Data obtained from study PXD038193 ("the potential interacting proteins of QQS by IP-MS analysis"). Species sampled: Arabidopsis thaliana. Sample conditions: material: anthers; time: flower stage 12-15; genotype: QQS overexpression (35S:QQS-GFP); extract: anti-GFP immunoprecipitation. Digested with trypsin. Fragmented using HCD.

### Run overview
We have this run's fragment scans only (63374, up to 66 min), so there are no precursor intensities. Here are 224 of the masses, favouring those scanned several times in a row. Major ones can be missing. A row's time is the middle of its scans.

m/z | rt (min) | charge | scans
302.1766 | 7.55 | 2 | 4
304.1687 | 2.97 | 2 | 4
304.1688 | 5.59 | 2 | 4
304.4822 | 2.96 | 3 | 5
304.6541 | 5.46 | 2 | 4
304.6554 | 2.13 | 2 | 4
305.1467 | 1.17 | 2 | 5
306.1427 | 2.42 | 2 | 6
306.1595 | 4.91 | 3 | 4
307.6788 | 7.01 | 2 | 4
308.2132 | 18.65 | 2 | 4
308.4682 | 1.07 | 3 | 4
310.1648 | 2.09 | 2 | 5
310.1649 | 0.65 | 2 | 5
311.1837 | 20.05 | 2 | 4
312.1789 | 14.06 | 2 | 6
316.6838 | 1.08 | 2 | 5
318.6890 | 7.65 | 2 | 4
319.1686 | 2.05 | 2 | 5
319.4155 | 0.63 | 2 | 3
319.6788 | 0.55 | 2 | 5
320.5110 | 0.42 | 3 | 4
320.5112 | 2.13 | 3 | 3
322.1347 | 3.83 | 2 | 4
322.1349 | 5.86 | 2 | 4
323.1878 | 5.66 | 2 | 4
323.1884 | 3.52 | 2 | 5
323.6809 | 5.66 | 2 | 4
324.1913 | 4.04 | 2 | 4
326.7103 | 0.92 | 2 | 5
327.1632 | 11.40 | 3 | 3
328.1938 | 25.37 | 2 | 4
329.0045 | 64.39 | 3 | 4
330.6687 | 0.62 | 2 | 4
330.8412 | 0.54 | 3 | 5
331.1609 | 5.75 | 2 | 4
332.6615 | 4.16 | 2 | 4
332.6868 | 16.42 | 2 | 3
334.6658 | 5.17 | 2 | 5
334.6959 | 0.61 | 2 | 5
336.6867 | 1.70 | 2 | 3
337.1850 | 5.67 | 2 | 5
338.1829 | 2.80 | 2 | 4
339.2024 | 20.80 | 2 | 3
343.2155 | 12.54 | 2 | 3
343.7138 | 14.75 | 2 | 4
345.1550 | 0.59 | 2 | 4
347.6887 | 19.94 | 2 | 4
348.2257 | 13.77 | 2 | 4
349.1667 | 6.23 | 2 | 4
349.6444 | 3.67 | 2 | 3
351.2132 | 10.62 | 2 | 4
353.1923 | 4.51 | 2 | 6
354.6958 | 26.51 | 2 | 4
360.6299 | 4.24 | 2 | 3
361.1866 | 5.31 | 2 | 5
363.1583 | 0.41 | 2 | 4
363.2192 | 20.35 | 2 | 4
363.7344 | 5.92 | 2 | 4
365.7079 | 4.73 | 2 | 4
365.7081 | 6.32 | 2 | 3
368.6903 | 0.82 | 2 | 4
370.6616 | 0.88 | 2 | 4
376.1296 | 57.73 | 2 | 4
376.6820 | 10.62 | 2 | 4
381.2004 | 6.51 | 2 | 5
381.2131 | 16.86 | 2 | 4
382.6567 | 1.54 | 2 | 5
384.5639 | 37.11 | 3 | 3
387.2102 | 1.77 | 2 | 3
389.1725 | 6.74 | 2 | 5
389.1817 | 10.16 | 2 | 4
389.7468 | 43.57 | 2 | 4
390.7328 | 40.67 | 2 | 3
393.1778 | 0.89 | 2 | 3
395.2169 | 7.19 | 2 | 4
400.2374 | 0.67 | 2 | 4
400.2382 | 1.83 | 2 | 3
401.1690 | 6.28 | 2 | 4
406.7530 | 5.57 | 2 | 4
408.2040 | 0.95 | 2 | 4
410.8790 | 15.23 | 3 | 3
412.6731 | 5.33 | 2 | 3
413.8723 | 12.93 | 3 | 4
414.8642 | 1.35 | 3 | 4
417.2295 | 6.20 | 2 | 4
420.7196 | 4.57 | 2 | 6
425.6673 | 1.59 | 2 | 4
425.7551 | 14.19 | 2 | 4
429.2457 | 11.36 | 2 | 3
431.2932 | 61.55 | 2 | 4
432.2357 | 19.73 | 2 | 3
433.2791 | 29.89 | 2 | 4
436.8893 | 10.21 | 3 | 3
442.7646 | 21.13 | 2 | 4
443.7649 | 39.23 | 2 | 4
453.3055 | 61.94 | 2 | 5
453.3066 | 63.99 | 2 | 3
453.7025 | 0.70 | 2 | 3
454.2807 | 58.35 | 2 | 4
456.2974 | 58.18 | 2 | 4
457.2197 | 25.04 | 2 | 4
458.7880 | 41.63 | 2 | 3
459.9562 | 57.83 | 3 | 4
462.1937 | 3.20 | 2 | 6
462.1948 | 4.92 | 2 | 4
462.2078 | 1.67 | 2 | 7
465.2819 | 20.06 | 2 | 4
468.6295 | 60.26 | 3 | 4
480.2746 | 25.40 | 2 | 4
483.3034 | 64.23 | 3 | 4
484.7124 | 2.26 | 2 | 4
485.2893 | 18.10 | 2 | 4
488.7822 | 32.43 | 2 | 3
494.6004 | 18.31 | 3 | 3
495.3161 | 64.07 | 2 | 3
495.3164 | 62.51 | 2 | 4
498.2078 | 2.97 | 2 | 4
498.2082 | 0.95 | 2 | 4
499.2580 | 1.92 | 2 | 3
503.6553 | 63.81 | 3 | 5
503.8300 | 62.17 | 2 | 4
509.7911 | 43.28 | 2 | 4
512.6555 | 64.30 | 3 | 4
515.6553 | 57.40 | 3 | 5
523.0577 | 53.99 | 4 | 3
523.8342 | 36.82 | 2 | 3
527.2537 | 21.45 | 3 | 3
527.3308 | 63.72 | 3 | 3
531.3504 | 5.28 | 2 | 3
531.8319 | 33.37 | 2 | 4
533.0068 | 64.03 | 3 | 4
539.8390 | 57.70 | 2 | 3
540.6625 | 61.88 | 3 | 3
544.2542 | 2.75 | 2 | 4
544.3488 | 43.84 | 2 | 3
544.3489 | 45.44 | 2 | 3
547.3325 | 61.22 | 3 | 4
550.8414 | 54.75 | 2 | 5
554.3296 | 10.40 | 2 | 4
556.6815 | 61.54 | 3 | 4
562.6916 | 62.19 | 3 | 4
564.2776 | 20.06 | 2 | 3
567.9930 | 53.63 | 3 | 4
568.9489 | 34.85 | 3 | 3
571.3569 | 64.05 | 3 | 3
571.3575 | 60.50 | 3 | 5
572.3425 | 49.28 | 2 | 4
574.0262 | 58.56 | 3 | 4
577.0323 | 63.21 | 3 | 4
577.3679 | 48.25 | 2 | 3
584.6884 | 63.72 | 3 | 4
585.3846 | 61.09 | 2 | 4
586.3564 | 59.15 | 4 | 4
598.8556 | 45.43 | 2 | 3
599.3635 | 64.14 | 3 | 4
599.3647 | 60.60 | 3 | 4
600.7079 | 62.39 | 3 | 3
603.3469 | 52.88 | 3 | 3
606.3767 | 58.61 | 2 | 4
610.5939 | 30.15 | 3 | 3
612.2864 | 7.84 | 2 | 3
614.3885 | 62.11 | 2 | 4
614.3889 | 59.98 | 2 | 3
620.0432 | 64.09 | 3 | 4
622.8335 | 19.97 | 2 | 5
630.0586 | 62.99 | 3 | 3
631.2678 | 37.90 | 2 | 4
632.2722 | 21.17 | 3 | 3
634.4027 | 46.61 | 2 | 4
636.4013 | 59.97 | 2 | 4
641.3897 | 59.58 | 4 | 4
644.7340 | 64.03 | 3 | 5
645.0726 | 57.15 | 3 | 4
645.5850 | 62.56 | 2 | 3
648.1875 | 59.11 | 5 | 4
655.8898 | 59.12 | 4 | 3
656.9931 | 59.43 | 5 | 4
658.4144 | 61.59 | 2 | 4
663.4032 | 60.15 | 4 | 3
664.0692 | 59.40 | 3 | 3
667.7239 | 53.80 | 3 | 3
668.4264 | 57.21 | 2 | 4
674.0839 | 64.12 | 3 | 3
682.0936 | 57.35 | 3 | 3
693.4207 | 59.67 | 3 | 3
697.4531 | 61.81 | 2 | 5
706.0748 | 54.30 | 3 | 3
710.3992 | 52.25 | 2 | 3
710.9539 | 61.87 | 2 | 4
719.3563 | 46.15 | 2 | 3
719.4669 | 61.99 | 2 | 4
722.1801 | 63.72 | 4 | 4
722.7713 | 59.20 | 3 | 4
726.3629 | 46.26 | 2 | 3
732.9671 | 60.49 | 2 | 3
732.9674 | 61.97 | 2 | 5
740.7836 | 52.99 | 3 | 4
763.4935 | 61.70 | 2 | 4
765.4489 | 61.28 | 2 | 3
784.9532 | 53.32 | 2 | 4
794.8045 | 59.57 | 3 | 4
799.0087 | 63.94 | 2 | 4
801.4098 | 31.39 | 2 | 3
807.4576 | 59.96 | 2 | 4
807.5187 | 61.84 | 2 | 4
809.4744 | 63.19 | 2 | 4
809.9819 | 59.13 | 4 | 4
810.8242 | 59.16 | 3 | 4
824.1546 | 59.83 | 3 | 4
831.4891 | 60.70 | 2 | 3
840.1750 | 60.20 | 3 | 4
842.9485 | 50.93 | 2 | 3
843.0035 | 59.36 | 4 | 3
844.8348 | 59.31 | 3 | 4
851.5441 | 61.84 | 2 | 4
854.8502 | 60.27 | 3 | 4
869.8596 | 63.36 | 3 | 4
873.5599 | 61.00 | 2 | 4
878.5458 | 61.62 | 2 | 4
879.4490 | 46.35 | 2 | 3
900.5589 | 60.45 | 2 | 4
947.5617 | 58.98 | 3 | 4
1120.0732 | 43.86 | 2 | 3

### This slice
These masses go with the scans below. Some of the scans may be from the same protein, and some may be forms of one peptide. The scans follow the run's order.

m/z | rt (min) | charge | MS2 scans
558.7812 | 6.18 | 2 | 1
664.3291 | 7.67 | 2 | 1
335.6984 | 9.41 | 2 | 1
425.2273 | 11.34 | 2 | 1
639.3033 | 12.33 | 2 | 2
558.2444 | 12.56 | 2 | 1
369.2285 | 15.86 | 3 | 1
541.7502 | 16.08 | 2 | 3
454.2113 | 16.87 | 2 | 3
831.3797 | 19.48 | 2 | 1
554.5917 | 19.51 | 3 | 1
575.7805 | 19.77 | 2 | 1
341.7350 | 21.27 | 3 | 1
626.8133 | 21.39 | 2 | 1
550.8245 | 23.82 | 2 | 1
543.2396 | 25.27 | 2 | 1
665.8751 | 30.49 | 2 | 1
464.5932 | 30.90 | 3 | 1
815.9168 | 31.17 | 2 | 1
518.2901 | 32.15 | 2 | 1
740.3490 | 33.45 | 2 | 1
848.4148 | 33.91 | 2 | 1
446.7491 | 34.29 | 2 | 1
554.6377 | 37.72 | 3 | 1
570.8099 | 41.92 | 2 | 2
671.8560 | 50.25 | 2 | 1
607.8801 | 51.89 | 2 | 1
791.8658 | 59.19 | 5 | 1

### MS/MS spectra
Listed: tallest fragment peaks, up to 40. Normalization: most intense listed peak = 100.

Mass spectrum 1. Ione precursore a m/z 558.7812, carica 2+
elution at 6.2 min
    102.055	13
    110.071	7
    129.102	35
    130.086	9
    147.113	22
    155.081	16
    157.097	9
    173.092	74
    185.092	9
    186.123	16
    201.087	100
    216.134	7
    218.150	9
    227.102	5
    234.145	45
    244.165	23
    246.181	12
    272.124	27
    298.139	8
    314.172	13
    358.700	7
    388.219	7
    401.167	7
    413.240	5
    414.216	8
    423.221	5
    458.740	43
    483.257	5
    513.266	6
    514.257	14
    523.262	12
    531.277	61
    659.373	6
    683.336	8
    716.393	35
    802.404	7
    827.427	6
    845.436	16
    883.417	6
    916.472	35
What each peak is:
147.113,y(1) +K
234.145,y(2) +S
531.277,y(5) +PAE
659.373,y(6) +K
716.393,y(7) +G
358.700,y(7)++
845.436,y(8) +E
423.221,y(8)++
916.472,y(9) +A
458.740,y(9)++
523.262,y(10)++ +E
201.087,b(2) +AE
272.124,b(3) +A
401.167,b(4) +E
683.336,b(7) +GKP
883.417,b(9) +AE
129.102,y(1)-H2O
130.086,y(1)-NH3
216.134,y(2)-H2O
513.266,y(5)-H2O
827.427,y(8)-H2O
414.216,y(8)-H2O++
173.092,a(2)
186.123,internal GK
298.139,internal PAE
102.055,imm E
Suggested sequence: AEAEGKPAESK (confidence 99%)

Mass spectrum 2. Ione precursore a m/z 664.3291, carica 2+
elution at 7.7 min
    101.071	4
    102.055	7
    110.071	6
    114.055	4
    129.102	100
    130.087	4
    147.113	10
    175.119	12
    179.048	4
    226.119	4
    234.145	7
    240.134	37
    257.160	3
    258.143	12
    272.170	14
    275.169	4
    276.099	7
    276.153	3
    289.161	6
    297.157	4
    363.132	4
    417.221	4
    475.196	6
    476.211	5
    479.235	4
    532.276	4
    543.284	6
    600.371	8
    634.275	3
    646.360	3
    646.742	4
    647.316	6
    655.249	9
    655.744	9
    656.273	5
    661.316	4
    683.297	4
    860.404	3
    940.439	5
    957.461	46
What each peak is:
147.113,y(1) +K
275.169,y(2) +Q
532.276,y(4) +QE
661.316,y(5) +E
860.404,y(7) +AQ
957.461,y(8) +P
479.235,y(8)++
543.284,y(9)++ +K
114.055,b(1) +(ac)-A
129.102,y(1)-H2O
130.087,y(1)-NH3
257.160,y(2)-H2O
258.143,y(2)-NH3
940.439,y(8)-NH3
297.157,internal PAQ
683.297,internal PAQEQE
101.071,imm Q
102.055,imm E
Suggested sequence: (ac)-AEKPAQEQEQK (confidence 99%)

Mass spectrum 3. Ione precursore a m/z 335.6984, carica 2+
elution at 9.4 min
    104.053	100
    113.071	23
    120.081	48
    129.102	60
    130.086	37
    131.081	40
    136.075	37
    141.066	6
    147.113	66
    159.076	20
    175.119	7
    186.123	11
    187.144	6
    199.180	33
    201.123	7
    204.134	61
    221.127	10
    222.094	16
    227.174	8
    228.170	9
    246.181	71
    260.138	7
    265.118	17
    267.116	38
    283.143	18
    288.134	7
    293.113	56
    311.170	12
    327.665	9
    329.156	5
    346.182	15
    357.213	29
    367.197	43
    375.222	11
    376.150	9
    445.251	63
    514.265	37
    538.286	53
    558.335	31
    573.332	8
What each peak is: none made
Suggested sequence: no confident match

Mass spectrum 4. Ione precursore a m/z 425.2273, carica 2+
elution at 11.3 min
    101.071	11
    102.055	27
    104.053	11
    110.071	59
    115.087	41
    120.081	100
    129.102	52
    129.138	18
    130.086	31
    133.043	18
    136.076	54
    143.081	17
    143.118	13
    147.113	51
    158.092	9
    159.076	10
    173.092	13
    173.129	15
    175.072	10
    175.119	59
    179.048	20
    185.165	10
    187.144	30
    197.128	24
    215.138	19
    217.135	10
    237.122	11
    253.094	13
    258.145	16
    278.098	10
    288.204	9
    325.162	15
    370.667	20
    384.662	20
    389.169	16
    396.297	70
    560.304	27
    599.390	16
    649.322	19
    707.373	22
What each peak is:
147.113,y(1) +K
560.304,y(5)
707.373,y(6) +F
143.081,b(2) +AA
129.102,y(1)-H2O
130.086,y(1)-NH3
258.145,y(2)-NH3
115.087,a(2)
101.071,imm Q
102.055,imm E
120.081,imm F
Suggested sequence: AAFGEVQK (confidence 60%)

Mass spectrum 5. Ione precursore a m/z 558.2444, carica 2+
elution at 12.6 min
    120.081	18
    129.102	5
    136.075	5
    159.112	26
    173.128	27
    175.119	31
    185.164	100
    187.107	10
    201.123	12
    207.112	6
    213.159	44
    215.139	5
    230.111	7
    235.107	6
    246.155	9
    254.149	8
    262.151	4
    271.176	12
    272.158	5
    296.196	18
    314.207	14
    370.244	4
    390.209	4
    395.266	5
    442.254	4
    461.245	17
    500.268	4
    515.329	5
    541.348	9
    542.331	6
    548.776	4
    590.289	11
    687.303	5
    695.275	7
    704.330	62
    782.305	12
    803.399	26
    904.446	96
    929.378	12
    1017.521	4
What each peak is:
175.119,y(1) +R
246.155,y(2) +A
695.275,y(6)
782.305,y(7) +S
929.378,y(8) +F
187.107,b(2) +SV
159.112,a(2)
120.081,imm F
Suggested sequence: SVFSSC(cam)SDAR (confidence 99%)

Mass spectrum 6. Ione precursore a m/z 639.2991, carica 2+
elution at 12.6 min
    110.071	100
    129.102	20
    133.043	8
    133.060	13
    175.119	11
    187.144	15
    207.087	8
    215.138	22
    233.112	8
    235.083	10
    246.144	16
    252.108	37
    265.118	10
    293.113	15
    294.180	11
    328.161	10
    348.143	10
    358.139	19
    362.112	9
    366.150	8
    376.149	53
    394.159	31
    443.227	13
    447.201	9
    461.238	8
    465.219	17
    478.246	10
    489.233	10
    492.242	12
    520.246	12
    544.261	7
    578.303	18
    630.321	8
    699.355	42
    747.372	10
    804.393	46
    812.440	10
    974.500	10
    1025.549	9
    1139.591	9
What each peak is: none made
Suggested sequence: unidentified
Seems to contain ions of: HNNVIPNGHFK, charge 2, m/z 638.83; its peaks: b(2) 252.108, y(2) 294.180, b(3) 366.150, b(4) 465.219, b(5) 578.303, y(6) 699.355, y(7) 812.440, y(9) 1025.549, y(10) 1139.591

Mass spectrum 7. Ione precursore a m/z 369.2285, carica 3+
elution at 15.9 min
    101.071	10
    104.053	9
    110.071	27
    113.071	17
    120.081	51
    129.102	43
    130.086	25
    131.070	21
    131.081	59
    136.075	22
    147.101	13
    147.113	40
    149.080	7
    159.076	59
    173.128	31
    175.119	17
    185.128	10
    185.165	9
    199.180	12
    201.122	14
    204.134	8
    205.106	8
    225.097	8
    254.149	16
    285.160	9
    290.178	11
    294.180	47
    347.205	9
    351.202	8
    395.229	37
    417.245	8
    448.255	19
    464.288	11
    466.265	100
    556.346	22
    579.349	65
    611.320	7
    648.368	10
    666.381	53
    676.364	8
What each peak is:
147.113,y(1) +K
556.346,y(5)
347.205,y(6)++ +H
129.102,y(1)-H2O
130.086,y(1)-NH3
676.364,y(6)-NH3
199.180,a(2)
110.071,imm H
Suggested sequence: ILVSHPVNVK (confidence 90%)

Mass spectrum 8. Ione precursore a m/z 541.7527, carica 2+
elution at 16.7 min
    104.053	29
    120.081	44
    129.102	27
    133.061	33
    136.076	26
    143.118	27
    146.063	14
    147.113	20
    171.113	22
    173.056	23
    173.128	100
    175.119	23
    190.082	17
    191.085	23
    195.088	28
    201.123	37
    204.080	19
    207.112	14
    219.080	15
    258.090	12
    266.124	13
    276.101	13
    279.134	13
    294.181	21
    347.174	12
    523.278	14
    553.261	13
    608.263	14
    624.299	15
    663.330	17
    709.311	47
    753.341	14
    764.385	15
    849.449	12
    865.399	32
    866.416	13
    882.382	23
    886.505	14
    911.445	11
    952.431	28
What each peak is:
147.113,y(1) +K
294.181,y(2) +F
553.261,y(5) +SGD
624.299,y(6) +A
753.341,y(7) +E
882.382,y(8) +E
201.123,b(2) +SL
129.102,y(1)-H2O
173.128,a(2)
120.081,imm F
Suggested sequence: SLEEASGDFK (confidence 99%)

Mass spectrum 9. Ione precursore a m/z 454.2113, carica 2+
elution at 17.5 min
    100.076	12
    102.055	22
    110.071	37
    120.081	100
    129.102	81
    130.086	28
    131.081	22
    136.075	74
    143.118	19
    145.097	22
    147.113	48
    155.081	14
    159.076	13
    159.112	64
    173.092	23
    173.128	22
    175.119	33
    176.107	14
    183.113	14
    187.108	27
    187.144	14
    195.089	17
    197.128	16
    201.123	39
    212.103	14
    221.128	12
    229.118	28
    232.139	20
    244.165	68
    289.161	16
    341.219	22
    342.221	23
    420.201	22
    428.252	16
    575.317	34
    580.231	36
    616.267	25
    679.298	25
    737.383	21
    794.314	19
What each peak is:
175.119,y(1) +R
232.139,y(2) +G
289.161,y(3) +G
420.201,y(4) +M
580.231,y(5) +C(cam)
679.298,y(6) +V
229.118,b(2) +LD
201.123,a(2)
Suggested sequence: LDVC(cam)MGGR (confidence 99%)

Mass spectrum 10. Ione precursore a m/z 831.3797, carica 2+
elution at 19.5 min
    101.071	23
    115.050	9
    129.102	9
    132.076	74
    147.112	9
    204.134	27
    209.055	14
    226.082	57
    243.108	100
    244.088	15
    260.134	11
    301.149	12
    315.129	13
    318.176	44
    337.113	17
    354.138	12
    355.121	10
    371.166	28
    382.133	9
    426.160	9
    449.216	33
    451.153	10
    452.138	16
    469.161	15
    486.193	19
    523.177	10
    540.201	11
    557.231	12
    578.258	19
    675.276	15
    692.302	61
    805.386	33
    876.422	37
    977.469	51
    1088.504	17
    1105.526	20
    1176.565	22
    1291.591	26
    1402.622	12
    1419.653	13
What each peak is:
147.112,y(1) +K
204.134,y(2) +G
318.176,y(3) +N
449.216,y(4) +M
578.258,y(5) +E
692.302,y(6) +N
805.386,y(7) +I
876.422,y(8) +A
977.469,y(9) +T
1105.526,y(10) +Q
1176.565,y(11) +A
1291.591,y(12) +D
1419.653,y(13) +Q
243.108,b(2) +NQ
371.166,b(3) +Q
486.193,b(4) +D
557.231,b(5) +A
129.102,y(1)-H2O
301.149,y(3)-NH3
675.276,y(6)-NH3
1088.504,y(10)-NH3
1402.622,y(13)-NH3
226.082,b(2)-NH3
354.138,b(3)-NH3
469.161,b(4)-NH3
540.201,b(5)-NH3
315.129,internal QDA
101.071,imm Q
Suggested sequence: NQQDAQTAINEMNGK (confidence 99%)

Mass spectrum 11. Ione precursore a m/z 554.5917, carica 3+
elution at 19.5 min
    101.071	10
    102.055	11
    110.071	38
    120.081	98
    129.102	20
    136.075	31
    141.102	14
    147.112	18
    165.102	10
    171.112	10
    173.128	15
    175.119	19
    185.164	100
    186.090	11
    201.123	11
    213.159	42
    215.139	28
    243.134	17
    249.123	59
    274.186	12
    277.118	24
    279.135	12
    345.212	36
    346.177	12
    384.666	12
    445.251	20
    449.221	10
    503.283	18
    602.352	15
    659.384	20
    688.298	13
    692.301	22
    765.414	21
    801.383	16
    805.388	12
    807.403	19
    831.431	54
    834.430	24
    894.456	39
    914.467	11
The same neutral mass as scan 10, in a different charge state and at about the same time. Recurring here: scan 10's y(1), y(4), y(6) and y(7).
What each peak is:
147.112,y(1) +K
449.221,y(4) +MNG
692.301,y(6) +NE
805.388,y(7) +I
129.102,y(1)-H2O
101.071,imm Q
102.055,imm E
Suggested sequence: NQQDAQTAINEMNGK (confidence 90%)

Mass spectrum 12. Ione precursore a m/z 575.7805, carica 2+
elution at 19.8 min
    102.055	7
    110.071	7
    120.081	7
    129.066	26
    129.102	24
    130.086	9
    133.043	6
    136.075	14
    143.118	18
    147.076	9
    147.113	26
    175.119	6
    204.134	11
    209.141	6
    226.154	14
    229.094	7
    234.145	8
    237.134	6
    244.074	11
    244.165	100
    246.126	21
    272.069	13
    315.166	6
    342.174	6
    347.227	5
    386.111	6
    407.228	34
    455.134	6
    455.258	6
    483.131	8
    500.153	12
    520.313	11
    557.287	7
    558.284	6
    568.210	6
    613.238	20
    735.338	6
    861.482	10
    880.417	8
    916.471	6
What each peak is:
147.113,y(1) +K
244.165,y(2) +P
407.228,y(3) +Y
520.313,y(4) +L
861.482,y(7) +NNI
129.102,y(1)-H2O
130.086,y(1)-NH3
226.154,y(2)-H2O
272.069,b(2)-H2O
386.111,b(3)-H2O
500.153,b(4)-H2O
613.238,b(5)-H2O
102.055,a(1)
229.094,internal NN
342.174,internal NNI
455.258,internal NNIL
133.043,imm C(cam)
136.075,imm Y
Suggested sequence: EC(cam)NNILYPK (confidence 99%)

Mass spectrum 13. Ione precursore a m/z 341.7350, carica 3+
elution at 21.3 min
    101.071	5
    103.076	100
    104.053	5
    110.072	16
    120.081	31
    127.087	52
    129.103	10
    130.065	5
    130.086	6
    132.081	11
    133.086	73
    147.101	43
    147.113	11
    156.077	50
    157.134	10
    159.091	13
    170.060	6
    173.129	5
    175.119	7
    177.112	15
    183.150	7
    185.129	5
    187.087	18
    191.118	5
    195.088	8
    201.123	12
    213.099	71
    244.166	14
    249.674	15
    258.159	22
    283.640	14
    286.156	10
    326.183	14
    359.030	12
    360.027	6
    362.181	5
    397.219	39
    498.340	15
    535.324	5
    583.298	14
What each peak is: none made
Suggested sequence: unassigned

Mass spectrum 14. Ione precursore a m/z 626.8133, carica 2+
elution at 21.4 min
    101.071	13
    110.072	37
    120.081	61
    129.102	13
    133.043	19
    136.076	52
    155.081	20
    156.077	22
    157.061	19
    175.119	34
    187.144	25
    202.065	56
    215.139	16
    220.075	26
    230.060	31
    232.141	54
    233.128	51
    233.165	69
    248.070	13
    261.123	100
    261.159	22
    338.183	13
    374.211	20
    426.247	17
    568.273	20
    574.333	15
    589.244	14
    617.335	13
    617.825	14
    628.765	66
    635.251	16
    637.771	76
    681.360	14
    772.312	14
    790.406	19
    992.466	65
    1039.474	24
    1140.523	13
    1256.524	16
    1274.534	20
What each peak is:
175.119,y(1) +R
374.211,y(3) +QA
574.333,y(5) +SI
790.406,y(7) +SE
992.466,y(9) +SD
261.159,b(2) +LF
233.165,a(2)
101.071,imm Q
120.081,imm F
Suggested sequence: LFSDSESIQAR (confidence 99%)
Another precursor seems to contribute: LTDDQITEYR, charge 2, m/z 627.31; its peaks: b(2) 215.139, y(2) 338.183, y(4) 568.273, y(5) 681.360, y(8) 1039.474, y(9) 1140.523

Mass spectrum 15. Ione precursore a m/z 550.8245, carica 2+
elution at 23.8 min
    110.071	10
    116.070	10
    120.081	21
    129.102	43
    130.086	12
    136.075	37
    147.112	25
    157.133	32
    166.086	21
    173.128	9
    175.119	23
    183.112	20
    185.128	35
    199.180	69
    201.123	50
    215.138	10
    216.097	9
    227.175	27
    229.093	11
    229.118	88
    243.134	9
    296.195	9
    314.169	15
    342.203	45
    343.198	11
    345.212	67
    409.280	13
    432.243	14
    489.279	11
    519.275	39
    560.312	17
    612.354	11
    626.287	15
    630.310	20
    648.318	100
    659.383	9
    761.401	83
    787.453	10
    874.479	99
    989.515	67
What each peak is:
175.119,y(1) +R
489.279,y(5)
560.312,y(6) +A
659.383,y(7) +V
787.453,y(9) +GA
874.479,y(10) +S
227.175,b(2) +LL
296.195,b(3)-H2O
199.180,a(2)
216.097,internal SGA
Suggested sequence: LLSGAVAGAVSR (confidence 99%)
Another precursor seems to contribute: IDLIESSPTK, charge 2, m/z 551.80; its peaks: y(1) 147.112, b(2) 229.118, b(3) 342.203, y(3) 345.212, y(4) 432.243, y(5) 519.275, y(6) 648.318, y(7) 761.401, y(9) 989.515

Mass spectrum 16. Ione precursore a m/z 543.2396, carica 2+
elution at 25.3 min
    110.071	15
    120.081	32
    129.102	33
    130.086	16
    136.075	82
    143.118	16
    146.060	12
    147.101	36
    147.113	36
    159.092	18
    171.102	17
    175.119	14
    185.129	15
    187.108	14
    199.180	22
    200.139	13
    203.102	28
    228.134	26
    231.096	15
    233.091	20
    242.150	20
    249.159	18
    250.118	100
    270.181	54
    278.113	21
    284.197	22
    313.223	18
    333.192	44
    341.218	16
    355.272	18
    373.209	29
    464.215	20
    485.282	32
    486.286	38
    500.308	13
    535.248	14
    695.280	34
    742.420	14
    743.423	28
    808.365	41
What each peak is:
147.113,y(1) +K
333.192,y(2) +W
535.248,y(4) +SD
695.280,y(5) +C(cam)
808.365,y(6) +L
278.113,b(2) +NY
129.102,y(1)-H2O
130.086,y(1)-NH3
250.118,a(2)
136.075,imm Y
159.092,imm W
Suggested sequence: NYLC(cam)SDWK (confidence 99%)

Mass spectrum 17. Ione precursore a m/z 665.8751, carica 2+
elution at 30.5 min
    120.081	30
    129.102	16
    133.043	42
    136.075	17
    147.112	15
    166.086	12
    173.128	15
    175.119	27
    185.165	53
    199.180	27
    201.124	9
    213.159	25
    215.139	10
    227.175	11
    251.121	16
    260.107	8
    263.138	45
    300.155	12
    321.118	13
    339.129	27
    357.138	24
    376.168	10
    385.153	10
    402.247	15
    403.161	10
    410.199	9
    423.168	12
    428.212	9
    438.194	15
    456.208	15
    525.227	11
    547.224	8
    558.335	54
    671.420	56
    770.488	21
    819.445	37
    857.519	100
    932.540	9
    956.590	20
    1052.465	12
What each peak is:
175.119,y(1) +R
402.247,y(3) +VQ
558.335,y(5) +GV
671.420,y(6) +I
770.488,y(7) +V
857.519,y(8) +S
956.590,y(9) +V
357.138,b(4)-H2O
456.208,b(5)-H2O
Suggested sequence: EGSTVSVIGVVQR (confidence 90%)

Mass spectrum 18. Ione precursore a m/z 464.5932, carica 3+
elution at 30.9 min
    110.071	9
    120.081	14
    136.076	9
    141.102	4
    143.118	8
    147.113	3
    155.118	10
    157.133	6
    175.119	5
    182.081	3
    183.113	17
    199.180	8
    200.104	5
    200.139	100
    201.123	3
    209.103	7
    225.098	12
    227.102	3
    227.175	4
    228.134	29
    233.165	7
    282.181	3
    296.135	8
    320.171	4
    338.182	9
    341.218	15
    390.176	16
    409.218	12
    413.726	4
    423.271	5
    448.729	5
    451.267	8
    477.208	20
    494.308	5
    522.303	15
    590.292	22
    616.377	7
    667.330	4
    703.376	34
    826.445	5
What each peak is: none made
Suggested sequence: unknown

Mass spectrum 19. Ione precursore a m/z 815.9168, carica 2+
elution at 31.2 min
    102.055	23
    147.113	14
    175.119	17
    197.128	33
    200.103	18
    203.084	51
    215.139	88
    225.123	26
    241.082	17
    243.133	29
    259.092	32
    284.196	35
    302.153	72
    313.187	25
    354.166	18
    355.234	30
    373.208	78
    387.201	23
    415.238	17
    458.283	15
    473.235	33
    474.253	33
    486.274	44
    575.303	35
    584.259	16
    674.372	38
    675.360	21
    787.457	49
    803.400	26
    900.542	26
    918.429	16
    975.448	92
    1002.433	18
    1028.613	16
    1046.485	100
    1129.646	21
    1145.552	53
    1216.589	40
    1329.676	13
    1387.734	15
What each peak is:
175.119,y(1) +R
803.400,y(8)
918.429,y(9) +D
975.448,y(10) +G
1046.485,y(11) +A
1145.552,y(12) +V
1216.589,y(13) +A
1329.676,y(14) +L
203.084,b(2) +MA
302.153,b(3) +V
415.238,b(4) +L
486.274,b(5) +A
458.283,a(5)
284.196,internal AVL
355.234,internal AVLA
102.055,imm E
Suggested sequence: MAVLAVAGDQSAAEAAR (confidence 99%)
Another precursor seems to contribute: EIEETQIIVTTPEK, charge 2, m/z 815.43; its peaks: y(1) 147.113, b(2) 243.133, y(3) 373.208, y(4) 474.253, y(5) 575.303, y(6) 674.372, y(7) 787.457, y(8) 900.542, y(10) 1129.646, y(12) 1387.734

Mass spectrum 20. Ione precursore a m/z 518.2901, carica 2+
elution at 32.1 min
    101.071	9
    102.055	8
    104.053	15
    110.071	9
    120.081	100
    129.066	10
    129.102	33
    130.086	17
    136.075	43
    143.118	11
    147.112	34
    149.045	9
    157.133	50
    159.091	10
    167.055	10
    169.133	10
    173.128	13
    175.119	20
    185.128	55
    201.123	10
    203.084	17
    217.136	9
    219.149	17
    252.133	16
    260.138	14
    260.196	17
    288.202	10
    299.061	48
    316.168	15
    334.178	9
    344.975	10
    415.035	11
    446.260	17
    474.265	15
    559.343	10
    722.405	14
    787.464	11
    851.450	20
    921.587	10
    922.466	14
What each peak is:
147.112,y(1) +K
260.196,y(2) +L
446.260,y(4) +GE
559.343,y(5) +L
722.405,y(6) +Y
851.450,y(7) +E
185.128,b(2) +LA
129.102,y(1)-H2O
130.086,y(1)-NH3
157.133,a(2)
334.178,internal YLG
102.055,imm E
136.075,imm Y
Suggested sequence: LAEYLGELK (confidence 99%)

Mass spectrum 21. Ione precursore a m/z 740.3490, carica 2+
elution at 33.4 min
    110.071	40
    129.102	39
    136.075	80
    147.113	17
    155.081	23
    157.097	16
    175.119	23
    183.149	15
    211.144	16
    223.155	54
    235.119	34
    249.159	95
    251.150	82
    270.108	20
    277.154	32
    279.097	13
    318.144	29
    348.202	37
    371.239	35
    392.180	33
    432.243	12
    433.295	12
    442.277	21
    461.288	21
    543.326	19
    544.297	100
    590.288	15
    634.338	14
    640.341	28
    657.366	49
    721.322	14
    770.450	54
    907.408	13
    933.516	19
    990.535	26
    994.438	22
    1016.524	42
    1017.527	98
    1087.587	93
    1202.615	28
What each peak is:
147.113,y(1) +K
590.288,y(6)
721.322,y(7) +M
907.408,y(8) +W
994.438,y(9) +S
157.097,b(2) +GV
129.102,a(2)
Suggested sequence: GVESLSWMGNNSAK (confidence 90%)
Another precursor seems to contribute: LYDPGYLNTAPVR, charge 2, m/z 739.88; its peaks: y(1) 175.119, b(2) 277.154, y(3) 371.239, b(3) 392.180, y(4) 442.277, y(5) 543.326, y(6) 657.366, y(7) 770.450, y(8) 933.516, y(9) 990.535, y(10) 1087.587, y(11) 1202.615

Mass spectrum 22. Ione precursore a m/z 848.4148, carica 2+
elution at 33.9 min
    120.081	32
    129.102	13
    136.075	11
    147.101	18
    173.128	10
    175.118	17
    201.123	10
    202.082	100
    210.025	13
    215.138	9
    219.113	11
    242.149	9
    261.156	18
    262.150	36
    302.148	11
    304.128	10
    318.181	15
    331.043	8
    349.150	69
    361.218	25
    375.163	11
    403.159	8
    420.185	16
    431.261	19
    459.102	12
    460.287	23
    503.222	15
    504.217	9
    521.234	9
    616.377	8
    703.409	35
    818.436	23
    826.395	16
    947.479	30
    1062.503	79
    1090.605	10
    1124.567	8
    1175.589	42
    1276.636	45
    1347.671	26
What each peak is:
175.118,y(1) +R
262.150,y(2) +S
361.218,y(3) +V
460.287,y(4) +V
616.377,y(6) +GV
703.409,y(7) +S
818.436,y(8) +D
947.479,y(9) +E
1062.503,y(10) +D
1175.589,y(11) +L
1276.636,y(12) +T
1347.671,y(13) +A
202.082,b(2) +SN
349.150,b(3) +F
420.185,b(4) +A
521.234,b(5) +T
403.159,b(4)-NH3
503.222,b(5)-H2O
215.138,internal TL
219.113,internal FA
120.081,imm F
Suggested sequence: SNFATLDEDSGVVVSR (confidence 99%)

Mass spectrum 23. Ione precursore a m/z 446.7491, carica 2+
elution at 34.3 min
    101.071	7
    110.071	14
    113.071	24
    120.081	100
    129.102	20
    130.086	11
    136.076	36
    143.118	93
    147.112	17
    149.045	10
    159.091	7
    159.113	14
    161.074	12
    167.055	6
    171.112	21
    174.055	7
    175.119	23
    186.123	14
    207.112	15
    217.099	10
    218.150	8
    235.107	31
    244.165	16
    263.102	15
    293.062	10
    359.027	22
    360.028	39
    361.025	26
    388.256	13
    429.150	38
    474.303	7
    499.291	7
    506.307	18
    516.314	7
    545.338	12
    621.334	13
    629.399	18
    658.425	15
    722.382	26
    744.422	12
What each peak is:
147.112,y(1) +K
218.150,y(2) +A
388.256,y(4) +GL
516.314,y(5) +Q
629.399,y(6) +L
744.422,y(7) +D
263.102,b(2) +FD
129.102,y(1)-H2O
130.086,y(1)-NH3
499.291,y(5)-NH3
235.107,a(2)
101.071,imm Q
120.081,imm F
Suggested sequence: FDLQGLAK as its M+1 isotope (confidence 90%)

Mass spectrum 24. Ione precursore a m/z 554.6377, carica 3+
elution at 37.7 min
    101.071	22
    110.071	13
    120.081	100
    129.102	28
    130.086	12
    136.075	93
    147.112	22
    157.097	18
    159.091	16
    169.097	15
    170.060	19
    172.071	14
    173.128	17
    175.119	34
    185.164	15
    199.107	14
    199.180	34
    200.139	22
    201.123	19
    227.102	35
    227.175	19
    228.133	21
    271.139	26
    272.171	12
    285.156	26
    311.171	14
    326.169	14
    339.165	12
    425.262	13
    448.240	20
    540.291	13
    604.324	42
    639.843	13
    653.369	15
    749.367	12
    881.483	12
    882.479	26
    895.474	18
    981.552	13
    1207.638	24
What each peak is:
175.119,y(1) +R
425.262,y(3) +LH
540.291,y(4) +D
653.369,y(5) +L
882.479,y(7) +TQ
981.552,y(8) +V
1207.638,y(10) +PE
604.324,y(10)++
639.843,y(11)++ +A
157.097,b(2) +VG
271.139,b(3) +N
881.483,b(9)
129.102,a(2)
285.156,internal GNL
326.169,internal PEV
101.071,imm Q
110.071,imm H
Suggested sequence: VGNLAPEVTQLDLHR (confidence 99%)

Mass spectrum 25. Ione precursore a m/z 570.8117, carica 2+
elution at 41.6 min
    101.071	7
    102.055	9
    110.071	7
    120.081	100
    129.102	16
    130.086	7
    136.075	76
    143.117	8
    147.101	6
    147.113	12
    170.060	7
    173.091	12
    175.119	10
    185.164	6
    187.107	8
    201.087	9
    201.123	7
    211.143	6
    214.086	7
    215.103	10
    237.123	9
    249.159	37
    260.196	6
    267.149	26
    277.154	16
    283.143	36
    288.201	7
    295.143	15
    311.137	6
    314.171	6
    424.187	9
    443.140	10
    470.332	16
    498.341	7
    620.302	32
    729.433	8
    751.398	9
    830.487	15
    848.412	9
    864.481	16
What each peak is:
147.113,y(1) +K
260.196,y(2) +L
470.332,y(4) +PI
729.433,y(7) +GAM
830.487,y(8) +T
311.137,b(2) +FY
129.102,y(1)-H2O
130.086,y(1)-NH3
283.143,a(2)
211.143,internal PI
120.081,imm F
136.075,imm Y
Suggested sequence: FYTGAMPILK (confidence 99%)

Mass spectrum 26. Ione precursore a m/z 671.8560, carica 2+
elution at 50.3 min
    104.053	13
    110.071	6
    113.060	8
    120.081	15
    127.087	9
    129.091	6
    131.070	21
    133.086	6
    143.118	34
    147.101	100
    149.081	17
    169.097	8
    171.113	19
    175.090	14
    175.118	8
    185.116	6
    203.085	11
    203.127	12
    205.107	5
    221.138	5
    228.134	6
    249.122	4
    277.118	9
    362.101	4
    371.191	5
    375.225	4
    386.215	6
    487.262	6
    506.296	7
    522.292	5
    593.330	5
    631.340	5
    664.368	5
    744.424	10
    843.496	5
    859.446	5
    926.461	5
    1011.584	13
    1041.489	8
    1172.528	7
What each peak is:
175.118,y(1) +R
631.340,y(5)
744.424,y(6) +L
843.496,y(7) +V
1011.584,y(9) +PA
506.296,y(9)++
203.085,b(2) +AM
175.090,a(2)
104.053,imm M
Suggested sequence: AMEPAVLDDIIR (confidence 95%)

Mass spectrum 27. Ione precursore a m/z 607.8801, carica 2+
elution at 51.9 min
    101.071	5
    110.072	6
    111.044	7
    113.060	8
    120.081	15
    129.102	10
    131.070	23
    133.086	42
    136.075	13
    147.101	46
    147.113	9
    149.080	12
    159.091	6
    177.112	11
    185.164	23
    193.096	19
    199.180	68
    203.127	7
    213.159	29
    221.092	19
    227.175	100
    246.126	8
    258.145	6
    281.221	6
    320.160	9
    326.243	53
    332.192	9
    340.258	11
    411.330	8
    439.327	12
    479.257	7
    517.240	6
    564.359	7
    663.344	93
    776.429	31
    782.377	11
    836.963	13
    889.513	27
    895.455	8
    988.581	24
What each peak is:
147.113,y(1) +K
332.192,y(3) +GQ
479.257,y(4) +F
663.344,y(6) +PS
776.429,y(7) +L
889.513,y(8) +L
988.581,y(9) +V
227.175,b(2) +LL
326.243,b(3) +V
439.327,b(4) +L
129.102,y(1)-H2O
258.145,y(2)-NH3
199.180,a(2)
411.330,a(4)
185.164,internal LV-CO
213.159,internal LV
517.240,internal PSFGQ
101.071,imm Q
120.081,imm F
Suggested sequence: LLVLLPSFGQK (confidence 99%)

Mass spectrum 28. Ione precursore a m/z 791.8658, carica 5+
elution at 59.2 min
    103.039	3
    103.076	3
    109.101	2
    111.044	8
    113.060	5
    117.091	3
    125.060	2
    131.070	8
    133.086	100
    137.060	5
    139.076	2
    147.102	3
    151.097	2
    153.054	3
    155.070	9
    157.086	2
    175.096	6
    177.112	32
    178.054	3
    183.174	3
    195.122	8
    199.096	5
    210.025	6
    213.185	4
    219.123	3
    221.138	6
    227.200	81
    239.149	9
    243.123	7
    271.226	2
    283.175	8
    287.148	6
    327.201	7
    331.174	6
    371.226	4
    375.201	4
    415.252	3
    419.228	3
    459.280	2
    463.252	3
What each peak is: none made
Suggested sequence: not identified

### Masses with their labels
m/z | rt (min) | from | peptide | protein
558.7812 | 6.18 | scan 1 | AEAEGKPAESK | RPL7AB
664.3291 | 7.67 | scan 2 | (ac)-AEKPAQEQEQK | TOPP1
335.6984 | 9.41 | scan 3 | not assigned | -
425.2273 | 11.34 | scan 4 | AAFGEVQK (uncertain) | hypothetical protein (A0A7G2FK42), if the peptide is right
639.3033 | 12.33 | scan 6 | not assigned | -
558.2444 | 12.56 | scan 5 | SVFSSC(cam)SDAR | UBP1C
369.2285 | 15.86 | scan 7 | ILVSHPVNVK | Uncharacterized protein AT4g09520 (Q9M0P1)
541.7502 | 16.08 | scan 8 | SLEEASGDFK | JMJ30
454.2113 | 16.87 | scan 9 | LDVC(cam)MGGR | hypothetical protein (A0A7G2FK42) (or a close relative)
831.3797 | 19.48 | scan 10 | NQQDAQTAINEMNGK | UBP1C (or a close relative)
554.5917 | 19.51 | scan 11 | NQQDAQTAINEMNGK | UBP1C (or a close relative)
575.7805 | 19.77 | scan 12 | EC(cam)NNILYPK | NRPB9A (or a close relative)
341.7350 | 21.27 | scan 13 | not assigned | -
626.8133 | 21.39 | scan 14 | LFSDSESIQAR | VPS51
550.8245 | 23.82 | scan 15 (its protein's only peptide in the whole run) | LLSGAVAGAVSR | BT1 (rests on one peptide)
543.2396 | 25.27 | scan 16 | NYLC(cam)SDWK | JMJ30
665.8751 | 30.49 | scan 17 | EGSTVSVIGVVQR | At1g16860
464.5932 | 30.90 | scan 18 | not assigned | -
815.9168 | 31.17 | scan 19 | MAVLAVAGDQSAAEAAR | JMJ30
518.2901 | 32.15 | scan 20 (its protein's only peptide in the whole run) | LAEYLGELK | hypothetical protein (A0A178WFR4) (rests on one peptide)
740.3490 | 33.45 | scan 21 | GVESLSWMGNNSAK | AT3g04650/F7O18_13 (Q9SR09)
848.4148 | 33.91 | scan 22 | SNFATLDEDSGVVVSR | Uncharacterized protein AT4g09520 (Q9M0P1)
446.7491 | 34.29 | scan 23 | FDLQGLAK as its M+1 isotope | -
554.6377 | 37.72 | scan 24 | VGNLAPEVTQLDLHR | UBP1C
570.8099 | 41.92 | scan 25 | FYTGAMPILK | VPS51
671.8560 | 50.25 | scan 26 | AMEPAVLDDIIR | TOPP1
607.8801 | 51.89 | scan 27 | LLVLLPSFGQK | STR10
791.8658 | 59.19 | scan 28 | not assigned | -

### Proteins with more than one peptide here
- Scans 2 and 26: 2 peptides of Serine/threonine-protein phosphatase PP1 isozyme 1 (TOPP1, P30366). These scans cover residues 2-12 and 14-25 of its 318 residues.
- Scans 5, 10, 11 and 24: 3 peptides of Oligouridylate-binding protein 1C (UBP1C, Q9LJH8). These scans cover residues 165-174, 194-208 and 269-283 of its 427 residues. 1 of the peptides could also come from a close relative.
- Scans 7 and 22: 2 peptides of Uncharacterized protein AT4g09520 (At4g09520, Q9M0P1). These scans cover residues 109-124 and 225-234 of its 507 residues.
- Scans 8, 16 and 19: 3 peptides of Lysine-specific demethylase JMJ30 (JMJ30, Q8RWR1). These scans cover residues 44-60, 139-148 and 247-254 of its 429 residues.
- Scans 14 and 25: 2 peptides of Vacuolar protein sorting-associated protein 51 homolog (VPS51, Q0WQ75). These scans cover residues 182-191 and 220-230 of its 780 residues.